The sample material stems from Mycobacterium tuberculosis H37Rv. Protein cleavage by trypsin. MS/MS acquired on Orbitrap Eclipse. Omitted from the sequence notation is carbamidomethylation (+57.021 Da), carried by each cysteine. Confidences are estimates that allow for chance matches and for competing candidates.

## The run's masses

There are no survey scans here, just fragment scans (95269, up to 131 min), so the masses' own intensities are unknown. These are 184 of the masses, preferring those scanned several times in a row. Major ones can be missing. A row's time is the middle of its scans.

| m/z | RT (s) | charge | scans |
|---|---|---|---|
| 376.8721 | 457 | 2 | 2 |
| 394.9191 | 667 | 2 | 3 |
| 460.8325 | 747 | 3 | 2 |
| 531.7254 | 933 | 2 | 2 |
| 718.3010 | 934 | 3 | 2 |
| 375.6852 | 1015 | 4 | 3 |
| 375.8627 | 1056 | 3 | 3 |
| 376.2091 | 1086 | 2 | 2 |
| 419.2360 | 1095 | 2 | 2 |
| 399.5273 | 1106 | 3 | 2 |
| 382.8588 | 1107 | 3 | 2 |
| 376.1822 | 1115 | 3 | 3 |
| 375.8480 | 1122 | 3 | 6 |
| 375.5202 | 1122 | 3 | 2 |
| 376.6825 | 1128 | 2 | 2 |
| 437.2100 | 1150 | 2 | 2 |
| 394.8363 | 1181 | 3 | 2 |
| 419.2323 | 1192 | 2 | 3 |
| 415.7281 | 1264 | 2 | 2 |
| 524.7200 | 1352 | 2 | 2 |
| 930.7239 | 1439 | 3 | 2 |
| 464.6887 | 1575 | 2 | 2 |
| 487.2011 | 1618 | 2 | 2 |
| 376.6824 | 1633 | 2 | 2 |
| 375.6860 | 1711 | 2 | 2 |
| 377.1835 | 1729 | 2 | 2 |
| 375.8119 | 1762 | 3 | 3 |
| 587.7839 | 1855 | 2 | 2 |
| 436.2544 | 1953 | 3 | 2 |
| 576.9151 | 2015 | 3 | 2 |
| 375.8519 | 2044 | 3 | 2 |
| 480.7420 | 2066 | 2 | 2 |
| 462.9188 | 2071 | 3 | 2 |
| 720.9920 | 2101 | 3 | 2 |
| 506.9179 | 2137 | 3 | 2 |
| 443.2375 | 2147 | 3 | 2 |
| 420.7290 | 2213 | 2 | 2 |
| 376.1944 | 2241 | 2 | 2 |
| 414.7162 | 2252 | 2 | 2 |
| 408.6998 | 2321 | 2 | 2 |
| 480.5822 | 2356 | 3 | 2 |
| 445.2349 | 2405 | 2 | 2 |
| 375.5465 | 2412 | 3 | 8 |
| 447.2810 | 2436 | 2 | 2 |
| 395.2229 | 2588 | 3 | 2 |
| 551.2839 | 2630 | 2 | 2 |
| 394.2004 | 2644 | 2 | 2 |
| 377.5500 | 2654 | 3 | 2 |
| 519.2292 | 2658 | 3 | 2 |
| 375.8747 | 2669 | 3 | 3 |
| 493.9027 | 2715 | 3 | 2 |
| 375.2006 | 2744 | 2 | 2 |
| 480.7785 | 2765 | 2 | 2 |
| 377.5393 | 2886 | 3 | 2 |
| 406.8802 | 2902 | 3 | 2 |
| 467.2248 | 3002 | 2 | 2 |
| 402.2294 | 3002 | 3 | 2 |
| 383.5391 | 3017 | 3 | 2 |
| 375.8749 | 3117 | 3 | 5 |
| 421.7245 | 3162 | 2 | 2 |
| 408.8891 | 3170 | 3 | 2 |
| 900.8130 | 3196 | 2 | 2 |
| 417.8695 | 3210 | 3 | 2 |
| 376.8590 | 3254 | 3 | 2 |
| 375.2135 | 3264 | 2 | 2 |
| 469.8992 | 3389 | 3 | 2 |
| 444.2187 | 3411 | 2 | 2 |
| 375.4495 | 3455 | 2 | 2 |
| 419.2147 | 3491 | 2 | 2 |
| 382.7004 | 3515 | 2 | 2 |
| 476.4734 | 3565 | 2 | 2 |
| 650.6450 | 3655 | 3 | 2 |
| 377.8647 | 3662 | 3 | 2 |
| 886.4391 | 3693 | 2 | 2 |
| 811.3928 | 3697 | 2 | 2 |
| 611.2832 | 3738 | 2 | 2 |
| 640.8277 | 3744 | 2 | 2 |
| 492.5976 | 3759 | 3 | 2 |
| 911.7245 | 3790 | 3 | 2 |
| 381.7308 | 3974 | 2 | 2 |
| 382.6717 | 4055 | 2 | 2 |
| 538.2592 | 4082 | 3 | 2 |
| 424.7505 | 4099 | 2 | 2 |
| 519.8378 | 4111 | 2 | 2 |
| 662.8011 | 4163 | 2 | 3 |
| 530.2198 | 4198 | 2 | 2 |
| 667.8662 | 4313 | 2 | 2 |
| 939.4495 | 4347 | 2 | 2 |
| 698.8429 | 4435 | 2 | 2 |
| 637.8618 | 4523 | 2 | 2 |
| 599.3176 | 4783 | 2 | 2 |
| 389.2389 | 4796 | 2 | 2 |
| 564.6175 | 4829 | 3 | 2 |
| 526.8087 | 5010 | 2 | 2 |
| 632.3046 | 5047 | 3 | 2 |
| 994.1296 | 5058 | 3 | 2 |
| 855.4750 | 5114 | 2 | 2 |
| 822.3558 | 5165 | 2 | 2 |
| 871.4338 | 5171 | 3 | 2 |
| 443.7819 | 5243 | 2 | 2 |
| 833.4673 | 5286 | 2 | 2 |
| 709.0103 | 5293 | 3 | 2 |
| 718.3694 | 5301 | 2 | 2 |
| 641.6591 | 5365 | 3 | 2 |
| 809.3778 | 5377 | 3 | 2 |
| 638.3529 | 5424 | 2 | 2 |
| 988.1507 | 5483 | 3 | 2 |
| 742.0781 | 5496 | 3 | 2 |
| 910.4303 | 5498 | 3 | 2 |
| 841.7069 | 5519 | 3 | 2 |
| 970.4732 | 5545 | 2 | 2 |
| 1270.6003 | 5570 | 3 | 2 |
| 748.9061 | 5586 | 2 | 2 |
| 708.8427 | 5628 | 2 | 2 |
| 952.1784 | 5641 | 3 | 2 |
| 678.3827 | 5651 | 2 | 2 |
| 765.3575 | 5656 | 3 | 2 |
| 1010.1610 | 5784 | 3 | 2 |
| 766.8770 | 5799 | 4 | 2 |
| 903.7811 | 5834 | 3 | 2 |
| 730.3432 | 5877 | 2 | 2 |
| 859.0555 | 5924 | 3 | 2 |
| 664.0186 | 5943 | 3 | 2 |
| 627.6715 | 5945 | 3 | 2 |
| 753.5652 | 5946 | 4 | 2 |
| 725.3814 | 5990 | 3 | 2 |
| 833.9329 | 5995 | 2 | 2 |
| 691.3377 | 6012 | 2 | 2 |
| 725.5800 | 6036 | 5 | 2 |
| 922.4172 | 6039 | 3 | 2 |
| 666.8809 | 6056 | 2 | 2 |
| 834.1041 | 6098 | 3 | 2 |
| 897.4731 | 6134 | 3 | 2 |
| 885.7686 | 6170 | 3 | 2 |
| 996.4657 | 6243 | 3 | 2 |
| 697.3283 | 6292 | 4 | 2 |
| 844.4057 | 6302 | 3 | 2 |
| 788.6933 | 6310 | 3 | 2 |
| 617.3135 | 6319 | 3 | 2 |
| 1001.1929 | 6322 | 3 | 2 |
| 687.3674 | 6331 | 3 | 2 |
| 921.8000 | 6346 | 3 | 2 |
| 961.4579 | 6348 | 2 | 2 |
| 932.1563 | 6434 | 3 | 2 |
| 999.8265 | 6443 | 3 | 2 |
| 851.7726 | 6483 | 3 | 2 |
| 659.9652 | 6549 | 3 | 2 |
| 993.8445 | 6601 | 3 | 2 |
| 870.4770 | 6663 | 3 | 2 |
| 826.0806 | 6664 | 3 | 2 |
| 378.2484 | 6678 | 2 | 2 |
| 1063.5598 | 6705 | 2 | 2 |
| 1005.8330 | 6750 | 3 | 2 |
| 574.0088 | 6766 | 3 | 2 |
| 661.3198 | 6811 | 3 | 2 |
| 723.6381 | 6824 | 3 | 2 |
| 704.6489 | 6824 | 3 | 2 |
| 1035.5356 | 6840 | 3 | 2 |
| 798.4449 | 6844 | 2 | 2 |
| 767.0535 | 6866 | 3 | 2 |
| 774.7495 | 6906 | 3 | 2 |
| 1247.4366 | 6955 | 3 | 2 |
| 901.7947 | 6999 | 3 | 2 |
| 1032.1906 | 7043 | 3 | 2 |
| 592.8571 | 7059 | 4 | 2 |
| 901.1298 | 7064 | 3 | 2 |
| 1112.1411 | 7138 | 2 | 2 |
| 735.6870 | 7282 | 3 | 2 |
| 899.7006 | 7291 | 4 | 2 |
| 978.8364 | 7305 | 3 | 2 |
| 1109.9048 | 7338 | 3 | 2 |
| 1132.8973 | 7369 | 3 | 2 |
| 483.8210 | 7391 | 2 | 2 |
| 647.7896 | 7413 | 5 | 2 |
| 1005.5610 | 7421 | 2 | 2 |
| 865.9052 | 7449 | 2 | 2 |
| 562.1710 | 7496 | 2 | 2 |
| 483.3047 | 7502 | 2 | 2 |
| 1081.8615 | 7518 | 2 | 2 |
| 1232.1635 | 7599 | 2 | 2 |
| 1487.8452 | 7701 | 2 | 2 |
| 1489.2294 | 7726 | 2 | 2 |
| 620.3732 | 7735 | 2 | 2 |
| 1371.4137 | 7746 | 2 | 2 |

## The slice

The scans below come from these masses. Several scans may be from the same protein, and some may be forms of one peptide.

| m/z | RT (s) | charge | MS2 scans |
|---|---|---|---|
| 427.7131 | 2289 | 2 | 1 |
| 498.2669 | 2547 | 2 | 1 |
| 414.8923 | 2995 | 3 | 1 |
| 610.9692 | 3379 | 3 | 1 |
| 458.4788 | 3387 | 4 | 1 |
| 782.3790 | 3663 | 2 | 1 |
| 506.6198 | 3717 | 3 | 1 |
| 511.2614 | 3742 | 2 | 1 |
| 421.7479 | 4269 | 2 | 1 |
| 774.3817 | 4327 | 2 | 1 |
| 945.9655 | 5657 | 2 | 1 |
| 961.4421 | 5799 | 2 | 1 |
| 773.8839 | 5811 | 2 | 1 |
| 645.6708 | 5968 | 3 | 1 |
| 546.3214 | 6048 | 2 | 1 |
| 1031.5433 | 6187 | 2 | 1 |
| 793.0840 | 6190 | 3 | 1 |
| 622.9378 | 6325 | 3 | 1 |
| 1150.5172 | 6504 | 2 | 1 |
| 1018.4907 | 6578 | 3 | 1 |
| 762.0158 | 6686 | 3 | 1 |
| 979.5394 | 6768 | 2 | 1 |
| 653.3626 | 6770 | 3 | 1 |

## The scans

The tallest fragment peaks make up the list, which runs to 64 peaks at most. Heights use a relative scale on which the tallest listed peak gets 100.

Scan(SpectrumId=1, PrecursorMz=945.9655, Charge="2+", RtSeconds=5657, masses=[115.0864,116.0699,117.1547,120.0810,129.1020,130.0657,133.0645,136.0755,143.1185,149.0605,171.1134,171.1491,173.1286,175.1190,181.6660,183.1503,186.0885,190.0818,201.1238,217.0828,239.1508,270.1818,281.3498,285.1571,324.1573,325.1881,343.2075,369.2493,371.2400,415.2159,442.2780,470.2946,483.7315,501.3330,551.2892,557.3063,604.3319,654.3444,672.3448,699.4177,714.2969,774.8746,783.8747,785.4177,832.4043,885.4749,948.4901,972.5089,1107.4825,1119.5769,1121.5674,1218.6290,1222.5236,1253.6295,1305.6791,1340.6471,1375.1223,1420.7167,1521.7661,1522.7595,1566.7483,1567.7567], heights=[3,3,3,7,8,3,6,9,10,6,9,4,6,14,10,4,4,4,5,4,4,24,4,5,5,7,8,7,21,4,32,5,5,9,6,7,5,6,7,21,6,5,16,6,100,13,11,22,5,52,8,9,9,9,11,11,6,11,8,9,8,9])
Match: GGLPPESGFTYLDDVPAR
Assignment confidence: 0.99
Could also be: none in contention
From: Uncharacterized protein (Rv2474c, I6X4D6)
Peak labels: 120.08 (imm. F) | 136.08 (imm. Y) | 175.12 (y1) | 324.16 (internal PPE) | 325.19 (b4) | 343.21 (y3) | 442.28 (y4) | 551.29 (b6) | 557.31 (y5) | 774.87 (y14-H2O++) | 783.87 (y14++) | 785.42 (y7) | 832.40 (y15++) | 948.49 (y8) | 1253.63 (y11) | 1340.65 (y12) | 1566.75 (y14) | 1567.76 (y14 iso1)
Probably mixed in: AVVVTDSVFSADGSLAPVR, 2+, precursor 945.50. Ions: 171.11 (b2) | 270.18 (b3) | 369.25 (b4) | 371.24 (y3) | 699.42 (y7) | 972.51 (y10) | 1119.58 (y11) | 1305.68 (y13) | 1420.72 (y14) | 1521.77 (y15)

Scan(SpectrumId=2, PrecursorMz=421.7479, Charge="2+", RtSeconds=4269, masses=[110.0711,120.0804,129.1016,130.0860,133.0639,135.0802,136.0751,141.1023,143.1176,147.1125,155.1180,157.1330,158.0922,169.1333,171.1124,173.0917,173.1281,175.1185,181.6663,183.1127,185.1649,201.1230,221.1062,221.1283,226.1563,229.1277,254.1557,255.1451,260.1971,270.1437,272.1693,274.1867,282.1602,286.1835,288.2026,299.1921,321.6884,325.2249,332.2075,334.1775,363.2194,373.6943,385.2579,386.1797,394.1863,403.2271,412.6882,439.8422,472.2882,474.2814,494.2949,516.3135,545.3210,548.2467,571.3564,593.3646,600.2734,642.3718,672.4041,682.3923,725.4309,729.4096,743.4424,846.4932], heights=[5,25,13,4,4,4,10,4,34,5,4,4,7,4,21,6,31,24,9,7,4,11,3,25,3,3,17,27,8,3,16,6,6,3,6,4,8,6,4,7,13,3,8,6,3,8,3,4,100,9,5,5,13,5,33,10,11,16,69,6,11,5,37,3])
Match: ISPAWLR
Assignment confidence: 0.99
Could also be: none in contention
From: Uncharacterized protein (Rv2474c, I6X4D6)
Peak labels: 158.09 (y1-NH3) | 173.13 (a2) | 175.12 (y1) | 183.11 (b2-H2O) | 201.12 (b2) | 288.20 (y2) | 321.69 (y5++) | 474.28 (y3) | 545.32 (y4) | 642.37 (y5) | 729.41 (y6)

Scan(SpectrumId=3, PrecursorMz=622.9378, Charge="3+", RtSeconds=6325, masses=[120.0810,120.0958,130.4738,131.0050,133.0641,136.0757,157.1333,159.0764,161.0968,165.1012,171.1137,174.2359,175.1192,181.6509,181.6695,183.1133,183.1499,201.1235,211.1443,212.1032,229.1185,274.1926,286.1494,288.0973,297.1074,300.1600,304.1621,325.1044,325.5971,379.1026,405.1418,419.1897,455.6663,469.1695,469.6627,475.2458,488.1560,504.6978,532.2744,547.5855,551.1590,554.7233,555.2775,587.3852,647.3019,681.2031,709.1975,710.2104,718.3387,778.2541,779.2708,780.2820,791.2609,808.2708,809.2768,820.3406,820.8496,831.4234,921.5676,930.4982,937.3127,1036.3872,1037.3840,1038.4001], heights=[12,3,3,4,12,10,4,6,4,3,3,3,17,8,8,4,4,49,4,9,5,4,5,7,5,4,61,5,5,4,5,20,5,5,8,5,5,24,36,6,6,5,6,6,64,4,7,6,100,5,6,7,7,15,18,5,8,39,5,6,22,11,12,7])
Match: no reliable match

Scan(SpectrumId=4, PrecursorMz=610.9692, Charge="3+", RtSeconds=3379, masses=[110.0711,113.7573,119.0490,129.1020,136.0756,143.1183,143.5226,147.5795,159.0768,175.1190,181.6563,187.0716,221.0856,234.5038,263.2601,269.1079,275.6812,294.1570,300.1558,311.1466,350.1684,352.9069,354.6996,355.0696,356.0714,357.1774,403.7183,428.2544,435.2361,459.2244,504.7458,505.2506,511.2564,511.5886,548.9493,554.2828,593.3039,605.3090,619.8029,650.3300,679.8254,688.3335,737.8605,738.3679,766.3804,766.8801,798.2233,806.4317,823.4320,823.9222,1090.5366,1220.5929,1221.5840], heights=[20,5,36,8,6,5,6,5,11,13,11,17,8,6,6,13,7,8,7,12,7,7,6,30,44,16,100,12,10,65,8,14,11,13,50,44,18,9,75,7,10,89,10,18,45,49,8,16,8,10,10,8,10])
Match: GELGVHMVSDGGTRPYR
Assignment confidence: 0.99
Could also be: none in contention
From: NADH-quinone oxidoreductase subunit D (nuoD, P9WJH5)
Peak labels: 110.07 (imm. H) | 136.08 (imm. Y) | 159.08 (a2) | 175.12 (y1) | 187.07 (b2) | 269.11 (internal HM) | 294.16 (internal GVH) | 300.16 (b3) | 357.18 (b4) | 403.72 (y7++) | 435.24 (y3) | 504.75 (y9++) | 511.26 (y14+++) | 511.59 (y14+++ iso1) | 548.95 (y15+++) | 554.28 (y10++) | 593.30 (b6) | 619.80 (y11++) | 679.83 (y12-NH3++) | 688.33 (y12++) | 737.86 (y13++) | 766.38 (y14++) | 766.88 (y14++ iso1) | 806.43 (y7) | 1090.54 (y10-NH3) | 1220.59 (y11-H2O) | 1221.58 (y11-NH3)

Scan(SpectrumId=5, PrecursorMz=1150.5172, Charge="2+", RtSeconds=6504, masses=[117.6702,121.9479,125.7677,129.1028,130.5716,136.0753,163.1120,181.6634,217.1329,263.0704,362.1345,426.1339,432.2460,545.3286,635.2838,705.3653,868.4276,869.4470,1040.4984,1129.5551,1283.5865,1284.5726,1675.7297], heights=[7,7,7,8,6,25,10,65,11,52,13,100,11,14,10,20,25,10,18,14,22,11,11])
Match: M[Oxidation]DYLSPFFNETAYCLGVEK
Assignment confidence: 0.90
Could also be: none in contention
From: NADH-quinone oxidoreductase subunit D (nuoD, P9WJH5)
Peak labels: 129.10 (y1-H2O) | 136.08 (imm. Y) | 263.07 (b2) | 362.13 (b3-CH4SO) | 426.13 (b3) | 432.25 (y4) | 545.33 (y5) | 635.28 (internal PFFNE) | 705.37 (y6) | 868.43 (y7) | 1040.50 (y9) | 1283.59 (y11)

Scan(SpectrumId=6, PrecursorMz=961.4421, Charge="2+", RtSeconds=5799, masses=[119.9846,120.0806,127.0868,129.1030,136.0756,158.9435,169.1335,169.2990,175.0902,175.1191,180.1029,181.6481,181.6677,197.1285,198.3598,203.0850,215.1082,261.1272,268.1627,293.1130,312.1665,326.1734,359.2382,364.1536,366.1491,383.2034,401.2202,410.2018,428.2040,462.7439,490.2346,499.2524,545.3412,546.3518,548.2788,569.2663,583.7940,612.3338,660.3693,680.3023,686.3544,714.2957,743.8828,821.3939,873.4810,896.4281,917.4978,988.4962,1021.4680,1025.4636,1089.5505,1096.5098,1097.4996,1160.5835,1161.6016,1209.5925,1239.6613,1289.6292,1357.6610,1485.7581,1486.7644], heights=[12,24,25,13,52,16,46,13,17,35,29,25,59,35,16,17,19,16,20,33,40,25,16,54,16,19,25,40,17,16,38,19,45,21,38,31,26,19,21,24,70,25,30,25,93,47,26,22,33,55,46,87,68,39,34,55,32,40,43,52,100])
Match: AMYEAFLAEAQQGEAHVG
Assignment confidence: 0.99
Could also be: none in contention
From: HTH-type transcriptional regulatory protein RaaS (raaS, O86312)
Peak labels: 120.08 (imm. F) | 136.08 (imm. Y) | 175.09 (a2) | 203.09 (b2) | 312.17 (y3) | 364.15 (internal YEA) | 366.15 (b3) | 383.20 (y4) | 569.27 (y6) | 680.30 (y7-NH3) | 896.43 (y9) | 1025.46 (y10) | 1096.51 (y11) | 1097.50 (b10) | 1209.59 (y12)
Probably mixed in: IM[Oxidation]TGAPVPTGATAIVPVEATDGGVDSVAIR, 3+, precursor 961.17. Ions: 175.12 (y1) | 261.13 (b2) | 359.24 (y3) | 490.23 (b5) | 545.34 (y5) | 660.37 (y6) | 686.35 (b7) | 873.48 (y9) | 1089.55 (y11) | 1289.63 (y13) | 1485.76 (y15)

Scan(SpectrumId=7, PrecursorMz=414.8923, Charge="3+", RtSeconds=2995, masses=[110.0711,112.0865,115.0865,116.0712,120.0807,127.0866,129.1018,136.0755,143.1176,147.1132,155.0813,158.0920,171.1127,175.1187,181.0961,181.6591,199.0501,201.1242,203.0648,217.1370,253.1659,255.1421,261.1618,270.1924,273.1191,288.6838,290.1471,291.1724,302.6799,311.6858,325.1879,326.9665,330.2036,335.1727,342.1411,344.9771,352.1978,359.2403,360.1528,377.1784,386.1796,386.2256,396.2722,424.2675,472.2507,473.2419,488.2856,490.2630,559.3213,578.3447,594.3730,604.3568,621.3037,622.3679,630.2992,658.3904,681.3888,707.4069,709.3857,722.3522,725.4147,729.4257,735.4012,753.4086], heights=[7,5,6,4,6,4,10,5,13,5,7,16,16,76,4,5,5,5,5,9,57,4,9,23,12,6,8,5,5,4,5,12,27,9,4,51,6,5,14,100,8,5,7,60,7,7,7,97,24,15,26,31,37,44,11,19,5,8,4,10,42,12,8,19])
Match: LRPGPTMISDR
Assignment confidence: 0.99
Could also be: none in contention
From: NADH-quinone oxidoreductase subunit D (nuoD, P9WJH5)
Peak labels: 112.09 (imm. R-NH3) | 127.09 (b2-NH3++) | 155.08 (internal PG) | 158.09 (y1-NH3) | 175.12 (y1) | 201.12 (internal IS) | 203.06 (internal SD) | 253.17 (b2-NH3) | 261.16 (b5++) | 270.19 (b2) | 273.12 (y2-NH3) | 290.15 (y2) | 302.68 (b6-H2O++) | 311.69 (b6++) | 360.15 (y3-NH3) | 377.18 (y3) | 396.27 (a4) | 424.27 (b4) | 472.25 (y4-H2O) | 490.26 (y4) | 594.37 (a6) | 604.36 (b6-H2O) | 621.30 (y5) | 622.37 (b6) | 722.35 (y6) | 725.41 (a7) | 735.40 (b7-H2O) | 753.41 (b7)

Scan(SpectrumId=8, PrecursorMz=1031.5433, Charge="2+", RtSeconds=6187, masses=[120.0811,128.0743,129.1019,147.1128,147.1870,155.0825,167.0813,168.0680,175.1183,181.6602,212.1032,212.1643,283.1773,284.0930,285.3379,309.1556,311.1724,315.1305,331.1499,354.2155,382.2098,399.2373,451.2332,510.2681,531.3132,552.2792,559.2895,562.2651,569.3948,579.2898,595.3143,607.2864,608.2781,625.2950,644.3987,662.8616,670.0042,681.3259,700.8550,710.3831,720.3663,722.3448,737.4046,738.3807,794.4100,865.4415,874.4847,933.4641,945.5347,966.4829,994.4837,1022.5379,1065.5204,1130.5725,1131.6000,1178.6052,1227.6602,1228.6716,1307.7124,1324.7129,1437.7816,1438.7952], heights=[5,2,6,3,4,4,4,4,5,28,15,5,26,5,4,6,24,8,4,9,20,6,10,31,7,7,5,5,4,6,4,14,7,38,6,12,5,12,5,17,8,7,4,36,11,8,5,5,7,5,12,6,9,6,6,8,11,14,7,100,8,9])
Match: PGGVAQDLPPNAATEIAEALK
Assignment confidence: 0.99
Could also be: none in contention
From: NADH-quinone oxidoreductase subunit D (nuoD, P9WJH5)
Peak labels: 129.10 (y1-H2O) | 147.11 (y1) | 155.08 (b2) | 212.10 (b3) | 283.18 (a4) | 309.16 (internal PPN) | 311.17 (b4) | 315.13 (internal AQD) | 354.22 (a5) | 382.21 (b5) | 451.23 (internal PPNAA) | 510.27 (b6) | 531.31 (y5) | 552.28 (internal PPNAAT) | 607.29 (b7-H2O) | 625.30 (b7) | 644.40 (y6) | 662.86 (y13++) | 710.38 (a8) | 720.37 (b8-H2O) | 738.38 (b8) | 874.48 (y8) | 945.53 (y9) | 1022.54 (parent-H2O++) | 1227.66 (y12) | 1228.67 (y12 iso1) | 1324.71 (y13) | 1437.78 (y14) | 1438.80 (y14 iso1)

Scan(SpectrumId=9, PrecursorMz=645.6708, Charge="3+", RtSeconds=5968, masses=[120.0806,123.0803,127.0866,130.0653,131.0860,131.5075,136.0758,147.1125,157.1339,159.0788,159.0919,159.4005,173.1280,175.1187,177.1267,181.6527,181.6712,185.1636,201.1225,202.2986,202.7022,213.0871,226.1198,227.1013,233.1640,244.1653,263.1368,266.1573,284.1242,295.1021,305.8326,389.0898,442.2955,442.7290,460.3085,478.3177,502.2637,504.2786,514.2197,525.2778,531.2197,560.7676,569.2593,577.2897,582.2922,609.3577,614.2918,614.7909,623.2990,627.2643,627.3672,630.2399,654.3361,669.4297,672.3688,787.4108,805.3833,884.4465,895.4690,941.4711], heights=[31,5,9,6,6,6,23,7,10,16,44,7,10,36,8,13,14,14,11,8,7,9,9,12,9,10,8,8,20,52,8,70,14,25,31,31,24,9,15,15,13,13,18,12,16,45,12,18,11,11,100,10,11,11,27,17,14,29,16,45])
Match: LAWPADLQVGPDGLGNSPK
Assignment confidence: 0.90
Could also be: none in contention
From: NADH-quinone oxidoreductase subunit D (nuoD, P9WJH5)
Peak labels: 147.11 (y1) | 157.13 (a2) | 159.09 (imm. W) | 244.17 (y2) | 284.12 (internal PAD) | 442.73 (y9++) | 502.26 (y5) | 672.37 (y7) | 884.45 (y9) | 895.47 (b8) | 941.47 (y10)

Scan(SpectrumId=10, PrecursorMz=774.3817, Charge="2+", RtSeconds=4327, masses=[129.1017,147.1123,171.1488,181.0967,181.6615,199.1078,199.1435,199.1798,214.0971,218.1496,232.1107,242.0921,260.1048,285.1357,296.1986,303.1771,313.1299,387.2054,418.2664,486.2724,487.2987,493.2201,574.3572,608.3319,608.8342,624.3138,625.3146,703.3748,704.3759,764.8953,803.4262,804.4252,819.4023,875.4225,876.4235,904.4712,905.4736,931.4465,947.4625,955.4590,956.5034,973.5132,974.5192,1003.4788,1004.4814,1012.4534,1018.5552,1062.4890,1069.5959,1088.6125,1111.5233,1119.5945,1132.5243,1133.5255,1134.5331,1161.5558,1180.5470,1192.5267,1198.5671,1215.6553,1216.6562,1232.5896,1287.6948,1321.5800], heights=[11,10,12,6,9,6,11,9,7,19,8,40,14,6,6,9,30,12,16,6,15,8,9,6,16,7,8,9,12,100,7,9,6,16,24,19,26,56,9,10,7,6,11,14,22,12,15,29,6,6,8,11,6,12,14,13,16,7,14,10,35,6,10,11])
Match: LICVMPENTSVER
Assignment confidence: 0.90
Could also be: none in contention
From: O-phosphoserine sulfhydrylase (cysM, P9WP53)
Peak labels: 199.18 (a2) | 387.21 (b3) | 486.27 (b4) | 931.45 (y8) | 1062.49 (y9) | 1161.56 (y10) | 1321.58 (y11)
Probably mixed in: VVVTKDETTIVEGAGDTDAIAGR, 3+, precursor 773.07. Ions: 199.14 (b2) | 303.18 (y3) | 487.30 (y5) | 703.37 (y7) | 875.42 (y9) | 973.51 (b9) | 1003.48 (y11) | 1132.52 (y12)

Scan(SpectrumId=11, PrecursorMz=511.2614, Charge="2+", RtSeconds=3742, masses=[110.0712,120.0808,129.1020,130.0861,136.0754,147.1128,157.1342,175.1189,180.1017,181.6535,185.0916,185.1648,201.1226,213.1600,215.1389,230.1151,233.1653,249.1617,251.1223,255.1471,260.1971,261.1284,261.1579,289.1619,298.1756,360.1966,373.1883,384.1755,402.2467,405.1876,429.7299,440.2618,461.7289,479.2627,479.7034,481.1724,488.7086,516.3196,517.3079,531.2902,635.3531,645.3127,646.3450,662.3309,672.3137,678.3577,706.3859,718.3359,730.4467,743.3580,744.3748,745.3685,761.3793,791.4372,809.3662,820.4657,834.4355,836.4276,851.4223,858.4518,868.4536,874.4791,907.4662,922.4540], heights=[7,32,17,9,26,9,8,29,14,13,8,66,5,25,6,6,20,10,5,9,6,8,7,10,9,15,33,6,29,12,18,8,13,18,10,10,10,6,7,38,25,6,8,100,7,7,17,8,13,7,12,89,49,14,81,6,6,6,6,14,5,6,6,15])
Match: VLM[Oxidation]MELNR
Assignment confidence: 0.99
Could also be: none in contention
From: NADH-quinone oxidoreductase subunit D (nuoD, P9WJH5)
Peak labels: 175.12 (y1) | 185.16 (a2) | 213.16 (b2) | 289.16 (y2) | 360.20 (b3) | 373.19 (y6-CH4SO++) | 402.25 (y3) | 405.19 (y6++) | 429.73 (y7-CH4SO++) | 461.73 (y7++) | 479.26 (parent-CH4SO++) | 531.29 (y4) | 662.33 (y5) | 745.37 (y6-CH4SO) | 809.37 (y6) | 858.45 (y7-CH4SO) | 922.45 (y7)

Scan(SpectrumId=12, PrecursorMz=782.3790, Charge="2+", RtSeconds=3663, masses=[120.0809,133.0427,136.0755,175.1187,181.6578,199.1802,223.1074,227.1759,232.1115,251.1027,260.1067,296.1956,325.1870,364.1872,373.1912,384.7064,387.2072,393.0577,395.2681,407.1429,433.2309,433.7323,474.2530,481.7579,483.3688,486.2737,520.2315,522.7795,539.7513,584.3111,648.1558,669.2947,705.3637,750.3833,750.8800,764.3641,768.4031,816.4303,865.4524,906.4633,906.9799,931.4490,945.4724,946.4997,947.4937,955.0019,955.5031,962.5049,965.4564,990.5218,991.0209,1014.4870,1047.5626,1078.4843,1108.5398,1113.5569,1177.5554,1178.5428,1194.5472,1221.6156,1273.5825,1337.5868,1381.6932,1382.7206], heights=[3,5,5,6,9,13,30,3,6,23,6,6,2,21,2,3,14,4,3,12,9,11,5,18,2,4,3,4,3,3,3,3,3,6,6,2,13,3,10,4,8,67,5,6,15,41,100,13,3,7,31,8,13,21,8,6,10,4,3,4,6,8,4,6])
Relative to scan 10, the neutral mass is about 15.99 Da heavier. Shared peaks include scan 10's b3, b4 and y8. Moved by the same mass: that scan's y9 to 1078.48, y10 to 1177.56, y11 to 1337.59.
Match: LICVM[Oxidation]PENTSVER
Assignment confidence: 0.99
Could also be: none in contention
From: O-phosphoserine sulfhydrylase (cysM, P9WP53)
Peak labels: 133.04 (imm. C(cam)) | 175.12 (y1) | 199.18 (a2) | 227.18 (b2) | 373.19 (internal ICV) | 387.21 (b3) | 407.14 (internal CVM[Oxidation]) | 486.27 (b4) | 539.75 (y9++) | 669.29 (y11++) | 750.38 (parent-CH4SO++) | 750.88 (parent-CH4SO++ iso1) | 931.45 (y8) | 1014.49 (y9-CH4SO) | 1078.48 (y9) | 1113.56 (y10-CH4SO) | 1177.56 (y10) | 1273.58 (y11-CH4SO) | 1337.59 (y11)
Probably mixed in: SYLAPPTRPAPTEPPPSPSPQR, 3+, precursor 781.74. Ions: 251.10 (b2) | 364.19 (b3) | 768.40 (y7) | 865.45 (y8) | 962.50 (y9)

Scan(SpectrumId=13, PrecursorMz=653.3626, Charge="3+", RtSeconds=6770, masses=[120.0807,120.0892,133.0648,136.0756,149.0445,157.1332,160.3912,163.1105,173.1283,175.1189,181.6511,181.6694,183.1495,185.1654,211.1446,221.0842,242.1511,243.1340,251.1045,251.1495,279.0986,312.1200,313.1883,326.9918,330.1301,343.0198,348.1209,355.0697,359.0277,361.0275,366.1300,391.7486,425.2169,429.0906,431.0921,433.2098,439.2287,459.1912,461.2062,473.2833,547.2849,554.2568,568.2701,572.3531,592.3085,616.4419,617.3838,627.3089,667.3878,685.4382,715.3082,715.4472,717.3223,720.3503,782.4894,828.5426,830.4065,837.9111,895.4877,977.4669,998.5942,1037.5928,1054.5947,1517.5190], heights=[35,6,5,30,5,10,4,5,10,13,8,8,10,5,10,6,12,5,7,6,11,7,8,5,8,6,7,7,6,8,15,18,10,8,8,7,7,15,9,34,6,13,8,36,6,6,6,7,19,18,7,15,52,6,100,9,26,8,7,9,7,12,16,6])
Match: YDSLLQALGNTPLVGLQR
Assignment confidence: 0.99
Could also be: none in contention
From: O-phosphoserine sulfhydrylase (cysM, P9WP53)
Peak labels: 136.08 (imm. Y) | 175.12 (y1) | 183.15 (internal PL-CO) | 211.14 (internal PL) | 242.15 (internal LQ) | 251.10 (a2) | 279.10 (b2) | 313.19 (internal LQA) | 348.12 (b3-H2O) | 366.13 (b3) | 391.75 (y7++) | 461.21 (b4-H2O) | 473.28 (y4) | 572.35 (y5) | 685.44 (y6) | 720.35 (b6) | 782.49 (y7) | 1054.59 (y10)

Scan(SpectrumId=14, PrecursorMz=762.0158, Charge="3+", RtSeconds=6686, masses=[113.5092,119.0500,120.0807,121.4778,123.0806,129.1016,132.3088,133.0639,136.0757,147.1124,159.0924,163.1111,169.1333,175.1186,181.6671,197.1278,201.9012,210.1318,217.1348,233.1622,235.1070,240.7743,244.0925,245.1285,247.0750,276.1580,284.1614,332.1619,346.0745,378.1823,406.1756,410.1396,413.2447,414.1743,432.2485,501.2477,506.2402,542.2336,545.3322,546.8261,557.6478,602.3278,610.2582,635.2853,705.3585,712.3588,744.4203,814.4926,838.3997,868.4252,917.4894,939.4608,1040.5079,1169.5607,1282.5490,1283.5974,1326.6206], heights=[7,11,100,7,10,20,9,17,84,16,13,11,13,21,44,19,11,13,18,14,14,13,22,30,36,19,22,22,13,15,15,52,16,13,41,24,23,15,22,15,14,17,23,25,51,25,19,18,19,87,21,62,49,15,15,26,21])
Against scan 5, this peptide measures about 15.99 Da lighter. The peaks in common include scan 5's y4, y5, y6, y7, y9 and y11. Moved by the same mass: that scan's b2 to 247.08, b3 to 410.14.
Match: MDYLSPFFNETAYCLGVEK
Assignment confidence: 0.99
Could also be: none in contention
From: NADH-quinone oxidoreductase subunit D (nuoD, P9WJH5)
Peak labels: 120.08 (imm. F) | 129.10 (y1-H2O) | 136.08 (imm. Y) | 147.11 (y1) | 217.13 (internal PF-CO) | 235.11 (internal AY) | 244.09 (internal NE) | 245.13 (internal PF) | 247.08 (b2) | 276.16 (y2) | 332.16 (internal SPF) | 410.14 (b3) | 432.25 (y4) | 506.24 (internal PFFN) | 545.33 (y5) | 610.26 (b5) | 635.29 (internal PFFNE) | 705.36 (y6) | 868.43 (y7) | 939.46 (y8) | 1040.51 (y9) | 1169.56 (y10) | 1283.60 (y11)

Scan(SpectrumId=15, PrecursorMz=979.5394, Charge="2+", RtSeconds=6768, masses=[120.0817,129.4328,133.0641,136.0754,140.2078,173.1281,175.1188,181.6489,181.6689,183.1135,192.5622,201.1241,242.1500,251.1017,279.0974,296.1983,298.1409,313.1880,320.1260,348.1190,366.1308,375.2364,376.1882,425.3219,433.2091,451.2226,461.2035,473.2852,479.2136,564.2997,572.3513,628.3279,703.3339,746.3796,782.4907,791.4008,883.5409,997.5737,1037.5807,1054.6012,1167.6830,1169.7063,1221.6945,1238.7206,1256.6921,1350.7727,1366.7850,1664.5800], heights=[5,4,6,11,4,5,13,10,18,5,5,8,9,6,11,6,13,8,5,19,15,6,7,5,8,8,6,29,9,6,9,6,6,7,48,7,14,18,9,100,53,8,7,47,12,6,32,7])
The same neutral mass as scan 13, at another charge and at about the same time. The peaks in common include scan 13's b2, b3, y1, y4, y5, y7 and y10.
Match: YDSLLQALGNTPLVGLQR
Assignment confidence: 0.99
Could also be: none in contention
From: O-phosphoserine sulfhydrylase (cysM, P9WP53)
Peak labels: 136.08 (imm. Y) | 173.13 (internal SL-CO) | 175.12 (y1) | 183.11 (internal SL-H2O) | 201.12 (internal SL) | 242.15 (internal LQ) | 251.10 (a2) | 279.10 (b2) | 313.19 (internal LQA) | 348.12 (b3-H2O) | 366.13 (b3) | 451.22 (a4) | 461.20 (b4-H2O) | 473.29 (y4) | 479.21 (b4) | 572.35 (y5) | 703.33 (b6-NH3) | 782.49 (y7) | 791.40 (b7) | 883.54 (y8) | 997.57 (y9) | 1037.58 (y10-NH3) | 1054.60 (y10) | 1167.68 (y11) | 1221.69 (y12-NH3) | 1238.72 (y12) | 1366.79 (y13)

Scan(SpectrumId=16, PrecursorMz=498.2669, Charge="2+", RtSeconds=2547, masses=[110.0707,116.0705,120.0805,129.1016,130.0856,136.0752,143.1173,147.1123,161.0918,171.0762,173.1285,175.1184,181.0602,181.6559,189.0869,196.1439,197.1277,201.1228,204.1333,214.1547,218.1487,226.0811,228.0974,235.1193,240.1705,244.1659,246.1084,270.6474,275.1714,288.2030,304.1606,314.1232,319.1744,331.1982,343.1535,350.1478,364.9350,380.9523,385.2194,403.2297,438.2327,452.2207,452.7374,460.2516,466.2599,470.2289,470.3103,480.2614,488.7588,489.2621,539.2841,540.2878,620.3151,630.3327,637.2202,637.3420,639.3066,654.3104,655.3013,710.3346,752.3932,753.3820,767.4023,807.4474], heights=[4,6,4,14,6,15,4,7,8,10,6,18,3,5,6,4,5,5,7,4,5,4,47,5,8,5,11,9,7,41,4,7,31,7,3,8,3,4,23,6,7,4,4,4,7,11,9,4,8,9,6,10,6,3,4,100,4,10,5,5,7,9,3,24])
Match: STGLPHDLR
Assignment confidence: 0.99
Could also be: none in contention
From: NADH-quinone oxidoreductase subunit D (nuoD, P9WJH5)
Peak labels: 110.07 (imm. H) | 161.09 (a2) | 171.08 (b2-H2O) | 175.12 (y1) | 189.09 (b2) | 228.10 (b3-H2O) | 235.12 (internal PH) | 246.11 (b3) | 270.65 (y4++) | 288.20 (y2) | 319.17 (y5++) | 350.15 (internal PHD) | 385.22 (y3-H2O) | 403.23 (y3) | 438.23 (b5-H2O) | 489.26 (parent-H2O++) | 540.29 (y4) | 620.32 (y5-NH3) | 637.34 (y5) | 807.45 (y7)
Probably mixed in: QLVDTYAGK, 2+, precursor 497.76. Ions: 147.11 (y1) | 204.13 (y2) | 275.17 (y3) | 539.28 (y5) | 654.31 (y6) | 753.38 (y7)

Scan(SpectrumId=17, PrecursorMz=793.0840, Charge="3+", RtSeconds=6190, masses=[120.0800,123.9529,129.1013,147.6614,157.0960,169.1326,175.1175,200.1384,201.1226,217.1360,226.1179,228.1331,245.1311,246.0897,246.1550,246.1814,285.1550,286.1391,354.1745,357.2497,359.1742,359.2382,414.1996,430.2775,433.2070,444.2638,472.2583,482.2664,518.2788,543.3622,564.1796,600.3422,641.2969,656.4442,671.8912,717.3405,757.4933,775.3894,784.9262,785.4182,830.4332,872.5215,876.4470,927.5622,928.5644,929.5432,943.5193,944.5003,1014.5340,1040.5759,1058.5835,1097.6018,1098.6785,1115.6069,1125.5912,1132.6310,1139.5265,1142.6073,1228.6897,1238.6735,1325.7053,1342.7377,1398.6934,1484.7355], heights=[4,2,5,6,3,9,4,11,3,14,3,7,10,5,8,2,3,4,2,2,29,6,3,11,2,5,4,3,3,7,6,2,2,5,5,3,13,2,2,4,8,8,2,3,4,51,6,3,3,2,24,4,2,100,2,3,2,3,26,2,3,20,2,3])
Match: MLYALAVGENGGAAESLWALLAR as its M+1 isotope
Assignment confidence: 0.85
Could also be: none in contention
Peak labels: 175.12 (y1) | 217.14 (a2) | 228.13 (internal AVG) | 245.13 (b2) | 246.16 (y2) | 286.14 (internal VGE) | 359.24 (y3) | 543.36 (y5) | 929.54 (y8) | 1040.58 (y9-H2O) | 1058.58 (y9)

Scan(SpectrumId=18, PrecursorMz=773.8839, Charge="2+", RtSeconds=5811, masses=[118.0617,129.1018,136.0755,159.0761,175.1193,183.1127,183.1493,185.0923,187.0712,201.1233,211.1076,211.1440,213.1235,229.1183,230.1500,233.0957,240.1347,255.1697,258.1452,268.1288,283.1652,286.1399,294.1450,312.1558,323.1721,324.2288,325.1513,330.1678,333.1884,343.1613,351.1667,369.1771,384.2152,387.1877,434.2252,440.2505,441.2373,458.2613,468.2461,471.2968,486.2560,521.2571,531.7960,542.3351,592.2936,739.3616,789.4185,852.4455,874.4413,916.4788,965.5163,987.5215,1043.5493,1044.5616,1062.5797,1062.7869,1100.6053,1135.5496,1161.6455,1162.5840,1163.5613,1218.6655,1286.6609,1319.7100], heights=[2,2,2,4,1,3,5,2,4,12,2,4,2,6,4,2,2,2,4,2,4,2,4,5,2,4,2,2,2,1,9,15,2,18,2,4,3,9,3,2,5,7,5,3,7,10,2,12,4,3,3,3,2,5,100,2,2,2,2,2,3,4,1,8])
Match: EMGELLNENAIWK
Assignment confidence: 0.90
Could also be: none in contention
From: NADH-quinone oxidoreductase subunit D (nuoD, P9WJH5)
Peak labels: 129.10 (y1-H2O) | 233.10 (a2) | 333.19 (y2) | 874.44 (y7) | 987.52 (y8) | 1100.61 (y9) | 1286.66 (y11)
Probably mixed in: EVTGVPILFASTGEK, 2+, precursor 774.42. Ions: 229.12 (b2) | 387.19 (b4) | 434.23 (y4) | 486.26 (b5) | 521.26 (y5) | 592.29 (y6) | 739.36 (y7) | 852.45 (y8) | 1062.58 (y10) | 1161.65 (y11) | 1218.67 (y12) | 1319.71 (y13)

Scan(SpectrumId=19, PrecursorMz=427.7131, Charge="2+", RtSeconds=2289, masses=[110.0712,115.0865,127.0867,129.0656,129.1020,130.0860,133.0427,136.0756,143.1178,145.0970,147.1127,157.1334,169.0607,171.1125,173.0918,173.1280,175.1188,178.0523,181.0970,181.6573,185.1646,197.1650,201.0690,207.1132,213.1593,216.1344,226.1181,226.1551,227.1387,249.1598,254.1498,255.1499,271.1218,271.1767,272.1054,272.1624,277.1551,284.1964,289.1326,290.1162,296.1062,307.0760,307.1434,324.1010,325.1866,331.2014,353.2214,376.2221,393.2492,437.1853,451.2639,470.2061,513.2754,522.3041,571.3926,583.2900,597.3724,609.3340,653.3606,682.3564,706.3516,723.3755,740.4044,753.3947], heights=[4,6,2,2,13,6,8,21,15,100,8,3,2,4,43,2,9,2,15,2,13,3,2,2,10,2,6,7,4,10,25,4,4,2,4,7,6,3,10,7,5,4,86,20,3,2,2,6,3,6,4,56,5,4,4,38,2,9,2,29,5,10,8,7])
Match: MNSAYIR
Assignment confidence: 0.85
Could also be: none in contention
From: NADH-quinone oxidoreductase subunit D (nuoD, P9WJH5)
Peak labels: 136.08 (imm. Y) | 175.12 (y1) | 271.18 (y2-NH3) | 451.26 (y3) | 522.30 (y4) | 609.33 (y5) | 706.35 (y6-NH3) | 723.38 (y6)

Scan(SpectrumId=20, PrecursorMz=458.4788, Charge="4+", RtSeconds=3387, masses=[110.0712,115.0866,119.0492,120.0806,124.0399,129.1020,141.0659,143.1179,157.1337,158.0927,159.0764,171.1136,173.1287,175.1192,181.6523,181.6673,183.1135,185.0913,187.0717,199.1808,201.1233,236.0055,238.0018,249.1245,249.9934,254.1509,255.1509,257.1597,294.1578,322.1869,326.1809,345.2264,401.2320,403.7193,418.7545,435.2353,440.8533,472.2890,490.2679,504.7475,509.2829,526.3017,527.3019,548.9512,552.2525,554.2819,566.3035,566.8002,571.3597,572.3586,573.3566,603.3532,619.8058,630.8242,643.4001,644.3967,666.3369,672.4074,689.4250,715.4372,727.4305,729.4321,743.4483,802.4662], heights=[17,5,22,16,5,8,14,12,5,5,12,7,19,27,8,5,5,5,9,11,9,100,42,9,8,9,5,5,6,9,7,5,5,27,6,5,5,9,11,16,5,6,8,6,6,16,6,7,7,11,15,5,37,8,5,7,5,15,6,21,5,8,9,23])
The same neutral mass as scan 4, at another charge and at about the same time. The peaks in common include scan 4's b2, y1, y3, y7++, y9++, y10++, y11++ and y15+++.
Match: GELGVHMVSDGGTRPYR
Assignment confidence: 0.90
Could also be: none in contention
From: NADH-quinone oxidoreductase subunit D (nuoD, P9WJH5)
Peak labels: 110.07 (imm. H) | 158.09 (y1-NH3) | 159.08 (a2) | 175.12 (y1) | 187.07 (b2) | 294.16 (internal GVH) | 403.72 (y7++) | 435.24 (y3) | 504.75 (y9++) | 548.95 (y15+++) | 554.28 (y10++) | 619.81 (y11++)

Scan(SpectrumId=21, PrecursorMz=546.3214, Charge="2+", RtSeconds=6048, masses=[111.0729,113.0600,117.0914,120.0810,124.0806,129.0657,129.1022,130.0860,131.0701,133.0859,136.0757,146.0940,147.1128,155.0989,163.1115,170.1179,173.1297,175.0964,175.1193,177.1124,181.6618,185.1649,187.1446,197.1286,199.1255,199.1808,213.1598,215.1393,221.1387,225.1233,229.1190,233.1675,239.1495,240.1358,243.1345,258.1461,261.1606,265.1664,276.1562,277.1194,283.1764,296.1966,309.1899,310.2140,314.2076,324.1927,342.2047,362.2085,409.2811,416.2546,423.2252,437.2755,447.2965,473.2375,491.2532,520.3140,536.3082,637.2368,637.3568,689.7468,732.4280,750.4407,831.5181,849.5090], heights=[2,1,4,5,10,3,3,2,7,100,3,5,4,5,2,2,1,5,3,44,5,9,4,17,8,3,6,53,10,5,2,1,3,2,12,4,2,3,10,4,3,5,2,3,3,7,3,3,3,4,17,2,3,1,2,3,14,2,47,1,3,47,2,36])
Match: EIVLTLFEK
Assignment confidence: 0.99
Could also be: none in contention
From: NADH-quinone oxidoreductase subunit D (nuoD, P9WJH5)
Peak labels: 120.08 (imm. F) | 129.10 (y1-H2O) | 130.09 (y1-NH3) | 147.11 (y1) | 185.16 (internal IV-CO) | 213.16 (internal IV) | 215.14 (a2) | 225.12 (b2-H2O) | 233.17 (internal LF-CO) | 243.13 (b2) | 258.15 (y2-H2O) | 261.16 (internal LF) | 276.16 (y2) | 277.12 (internal FE) | 314.21 (a3) | 324.19 (b3-H2O) | 342.20 (b3) | 362.21 (internal TLF) | 416.25 (y7-H2O++) | 423.23 (y3) | 437.28 (b4-H2O) | 491.25 (internal TLFE) | 536.31 (y4) | 637.36 (y5) | 732.43 (y6-H2O) | 750.44 (y6) | 849.51 (y7)

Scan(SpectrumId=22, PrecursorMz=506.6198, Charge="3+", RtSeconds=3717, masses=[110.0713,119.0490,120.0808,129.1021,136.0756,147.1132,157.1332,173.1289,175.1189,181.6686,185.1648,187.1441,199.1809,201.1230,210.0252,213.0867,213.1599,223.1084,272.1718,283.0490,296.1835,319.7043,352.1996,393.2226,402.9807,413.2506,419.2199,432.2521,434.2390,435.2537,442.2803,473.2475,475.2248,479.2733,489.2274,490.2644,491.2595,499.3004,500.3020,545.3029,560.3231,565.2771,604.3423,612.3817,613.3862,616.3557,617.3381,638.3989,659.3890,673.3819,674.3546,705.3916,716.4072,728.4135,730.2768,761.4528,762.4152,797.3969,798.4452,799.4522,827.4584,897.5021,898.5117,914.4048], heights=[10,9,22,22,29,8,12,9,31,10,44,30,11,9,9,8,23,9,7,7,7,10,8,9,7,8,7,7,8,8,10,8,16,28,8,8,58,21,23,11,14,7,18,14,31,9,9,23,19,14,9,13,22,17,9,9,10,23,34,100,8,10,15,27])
Match: KGQVFVGPTIGTGTR
Assignment confidence: 0.99
Could also be: none in contention
From: Conserved protein (Rv1455, O53147)
Peak labels: 120.08 (imm. F) | 175.12 (y1) | 413.25 (b4) | 434.24 (y4) | 473.25 (y5-H2O) | 491.26 (y5) | 560.32 (b5) | 604.34 (y6) | 659.39 (b6) | 705.39 (y7) | 716.41 (b7)
Probably mixed in: IVADLGAPVR, 2+, precursor 505.80. Ions: 213.16 (b2) | 442.28 (y4) | 499.30 (y5) | 612.38 (y6) | 798.45 (y8)

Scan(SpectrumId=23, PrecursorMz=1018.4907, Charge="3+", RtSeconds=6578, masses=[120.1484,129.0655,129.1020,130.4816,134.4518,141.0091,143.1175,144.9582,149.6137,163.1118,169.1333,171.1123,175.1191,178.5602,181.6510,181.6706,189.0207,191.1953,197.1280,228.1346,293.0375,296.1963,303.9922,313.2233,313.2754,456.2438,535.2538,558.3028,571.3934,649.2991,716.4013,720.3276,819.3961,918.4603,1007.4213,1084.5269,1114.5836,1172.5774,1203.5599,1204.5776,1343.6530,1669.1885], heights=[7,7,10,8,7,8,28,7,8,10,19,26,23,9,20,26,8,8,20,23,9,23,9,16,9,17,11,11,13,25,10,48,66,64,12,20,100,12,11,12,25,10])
Match: no peptide assigned

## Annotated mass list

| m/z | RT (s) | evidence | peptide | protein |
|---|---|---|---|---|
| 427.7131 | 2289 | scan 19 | MNSAYIR | nuoD |
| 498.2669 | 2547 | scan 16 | STGLPHDLR | nuoD |
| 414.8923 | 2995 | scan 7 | LRPGPTMISDR | nuoD |
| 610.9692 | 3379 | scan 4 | GELGVHMVSDGGTRPYR | nuoD |
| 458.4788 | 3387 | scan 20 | GELGVHMVSDGGTRPYR | nuoD |
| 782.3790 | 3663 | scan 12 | LICVM[Oxidation]PENTSVER | cysM |
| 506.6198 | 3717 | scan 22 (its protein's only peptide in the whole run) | KGQVFVGPTIGTGTR | Conserved protein (O53147) (rests on one peptide) |
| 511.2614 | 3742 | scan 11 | VLM[Oxidation]MELNR | nuoD |
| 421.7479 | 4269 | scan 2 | ISPAWLR | Uncharacterized protein (I6X4D6) |
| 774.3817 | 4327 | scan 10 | LICVMPENTSVER | cysM |
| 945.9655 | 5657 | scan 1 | GGLPPESGFTYLDDVPAR | Uncharacterized protein (I6X4D6) |
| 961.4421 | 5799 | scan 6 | AMYEAFLAEAQQGEAHVG | raaS |
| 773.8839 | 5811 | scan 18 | EMGELLNENAIWK | nuoD |
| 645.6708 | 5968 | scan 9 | LAWPADLQVGPDGLGNSPK | nuoD |
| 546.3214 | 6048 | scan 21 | EIVLTLFEK | nuoD |
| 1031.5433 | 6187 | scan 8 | PGGVAQDLPPNAATEIAEALK | nuoD |
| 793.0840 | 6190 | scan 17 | MLYALAVGENGGAAESLWALLAR as its M+1 isotope | - |
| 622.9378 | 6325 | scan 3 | unknown | - |
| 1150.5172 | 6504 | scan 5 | M[Oxidation]DYLSPFFNETAYCLGVEK | nuoD |
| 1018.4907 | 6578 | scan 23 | unknown | - |
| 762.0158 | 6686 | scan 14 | MDYLSPFFNETAYCLGVEK | nuoD |
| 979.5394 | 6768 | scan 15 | YDSLLQALGNTPLVGLQR | cysM |
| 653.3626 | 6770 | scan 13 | YDSLLQALGNTPLVGLQR | cysM |

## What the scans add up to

- Scans 1 and 2: 2 peptides of Uncharacterized protein (Rv2474c, I6X4D6). These scans cover residues 100-117 and 191-197 of its 217 residues.
- Scans 4, 5, 7, 8, 9, 11, 14, 16, 18, 19, 20 and 21: 10 peptides of NADH-quinone oxidoreductase subunit D (nuoD, P9WJH5). These scans cover residues 98-116, 133-140, 169-177, 183-210, 218-230, 256-264, 312-322, 324-342 and 382-398 of its 440 residues.
- Scans 10, 12, 13 and 15: 2 peptides of O-phosphoserine sulfhydrylase (cysM, P9WP53). These scans cover residues 4-21 and 97-109 of its 323 residues.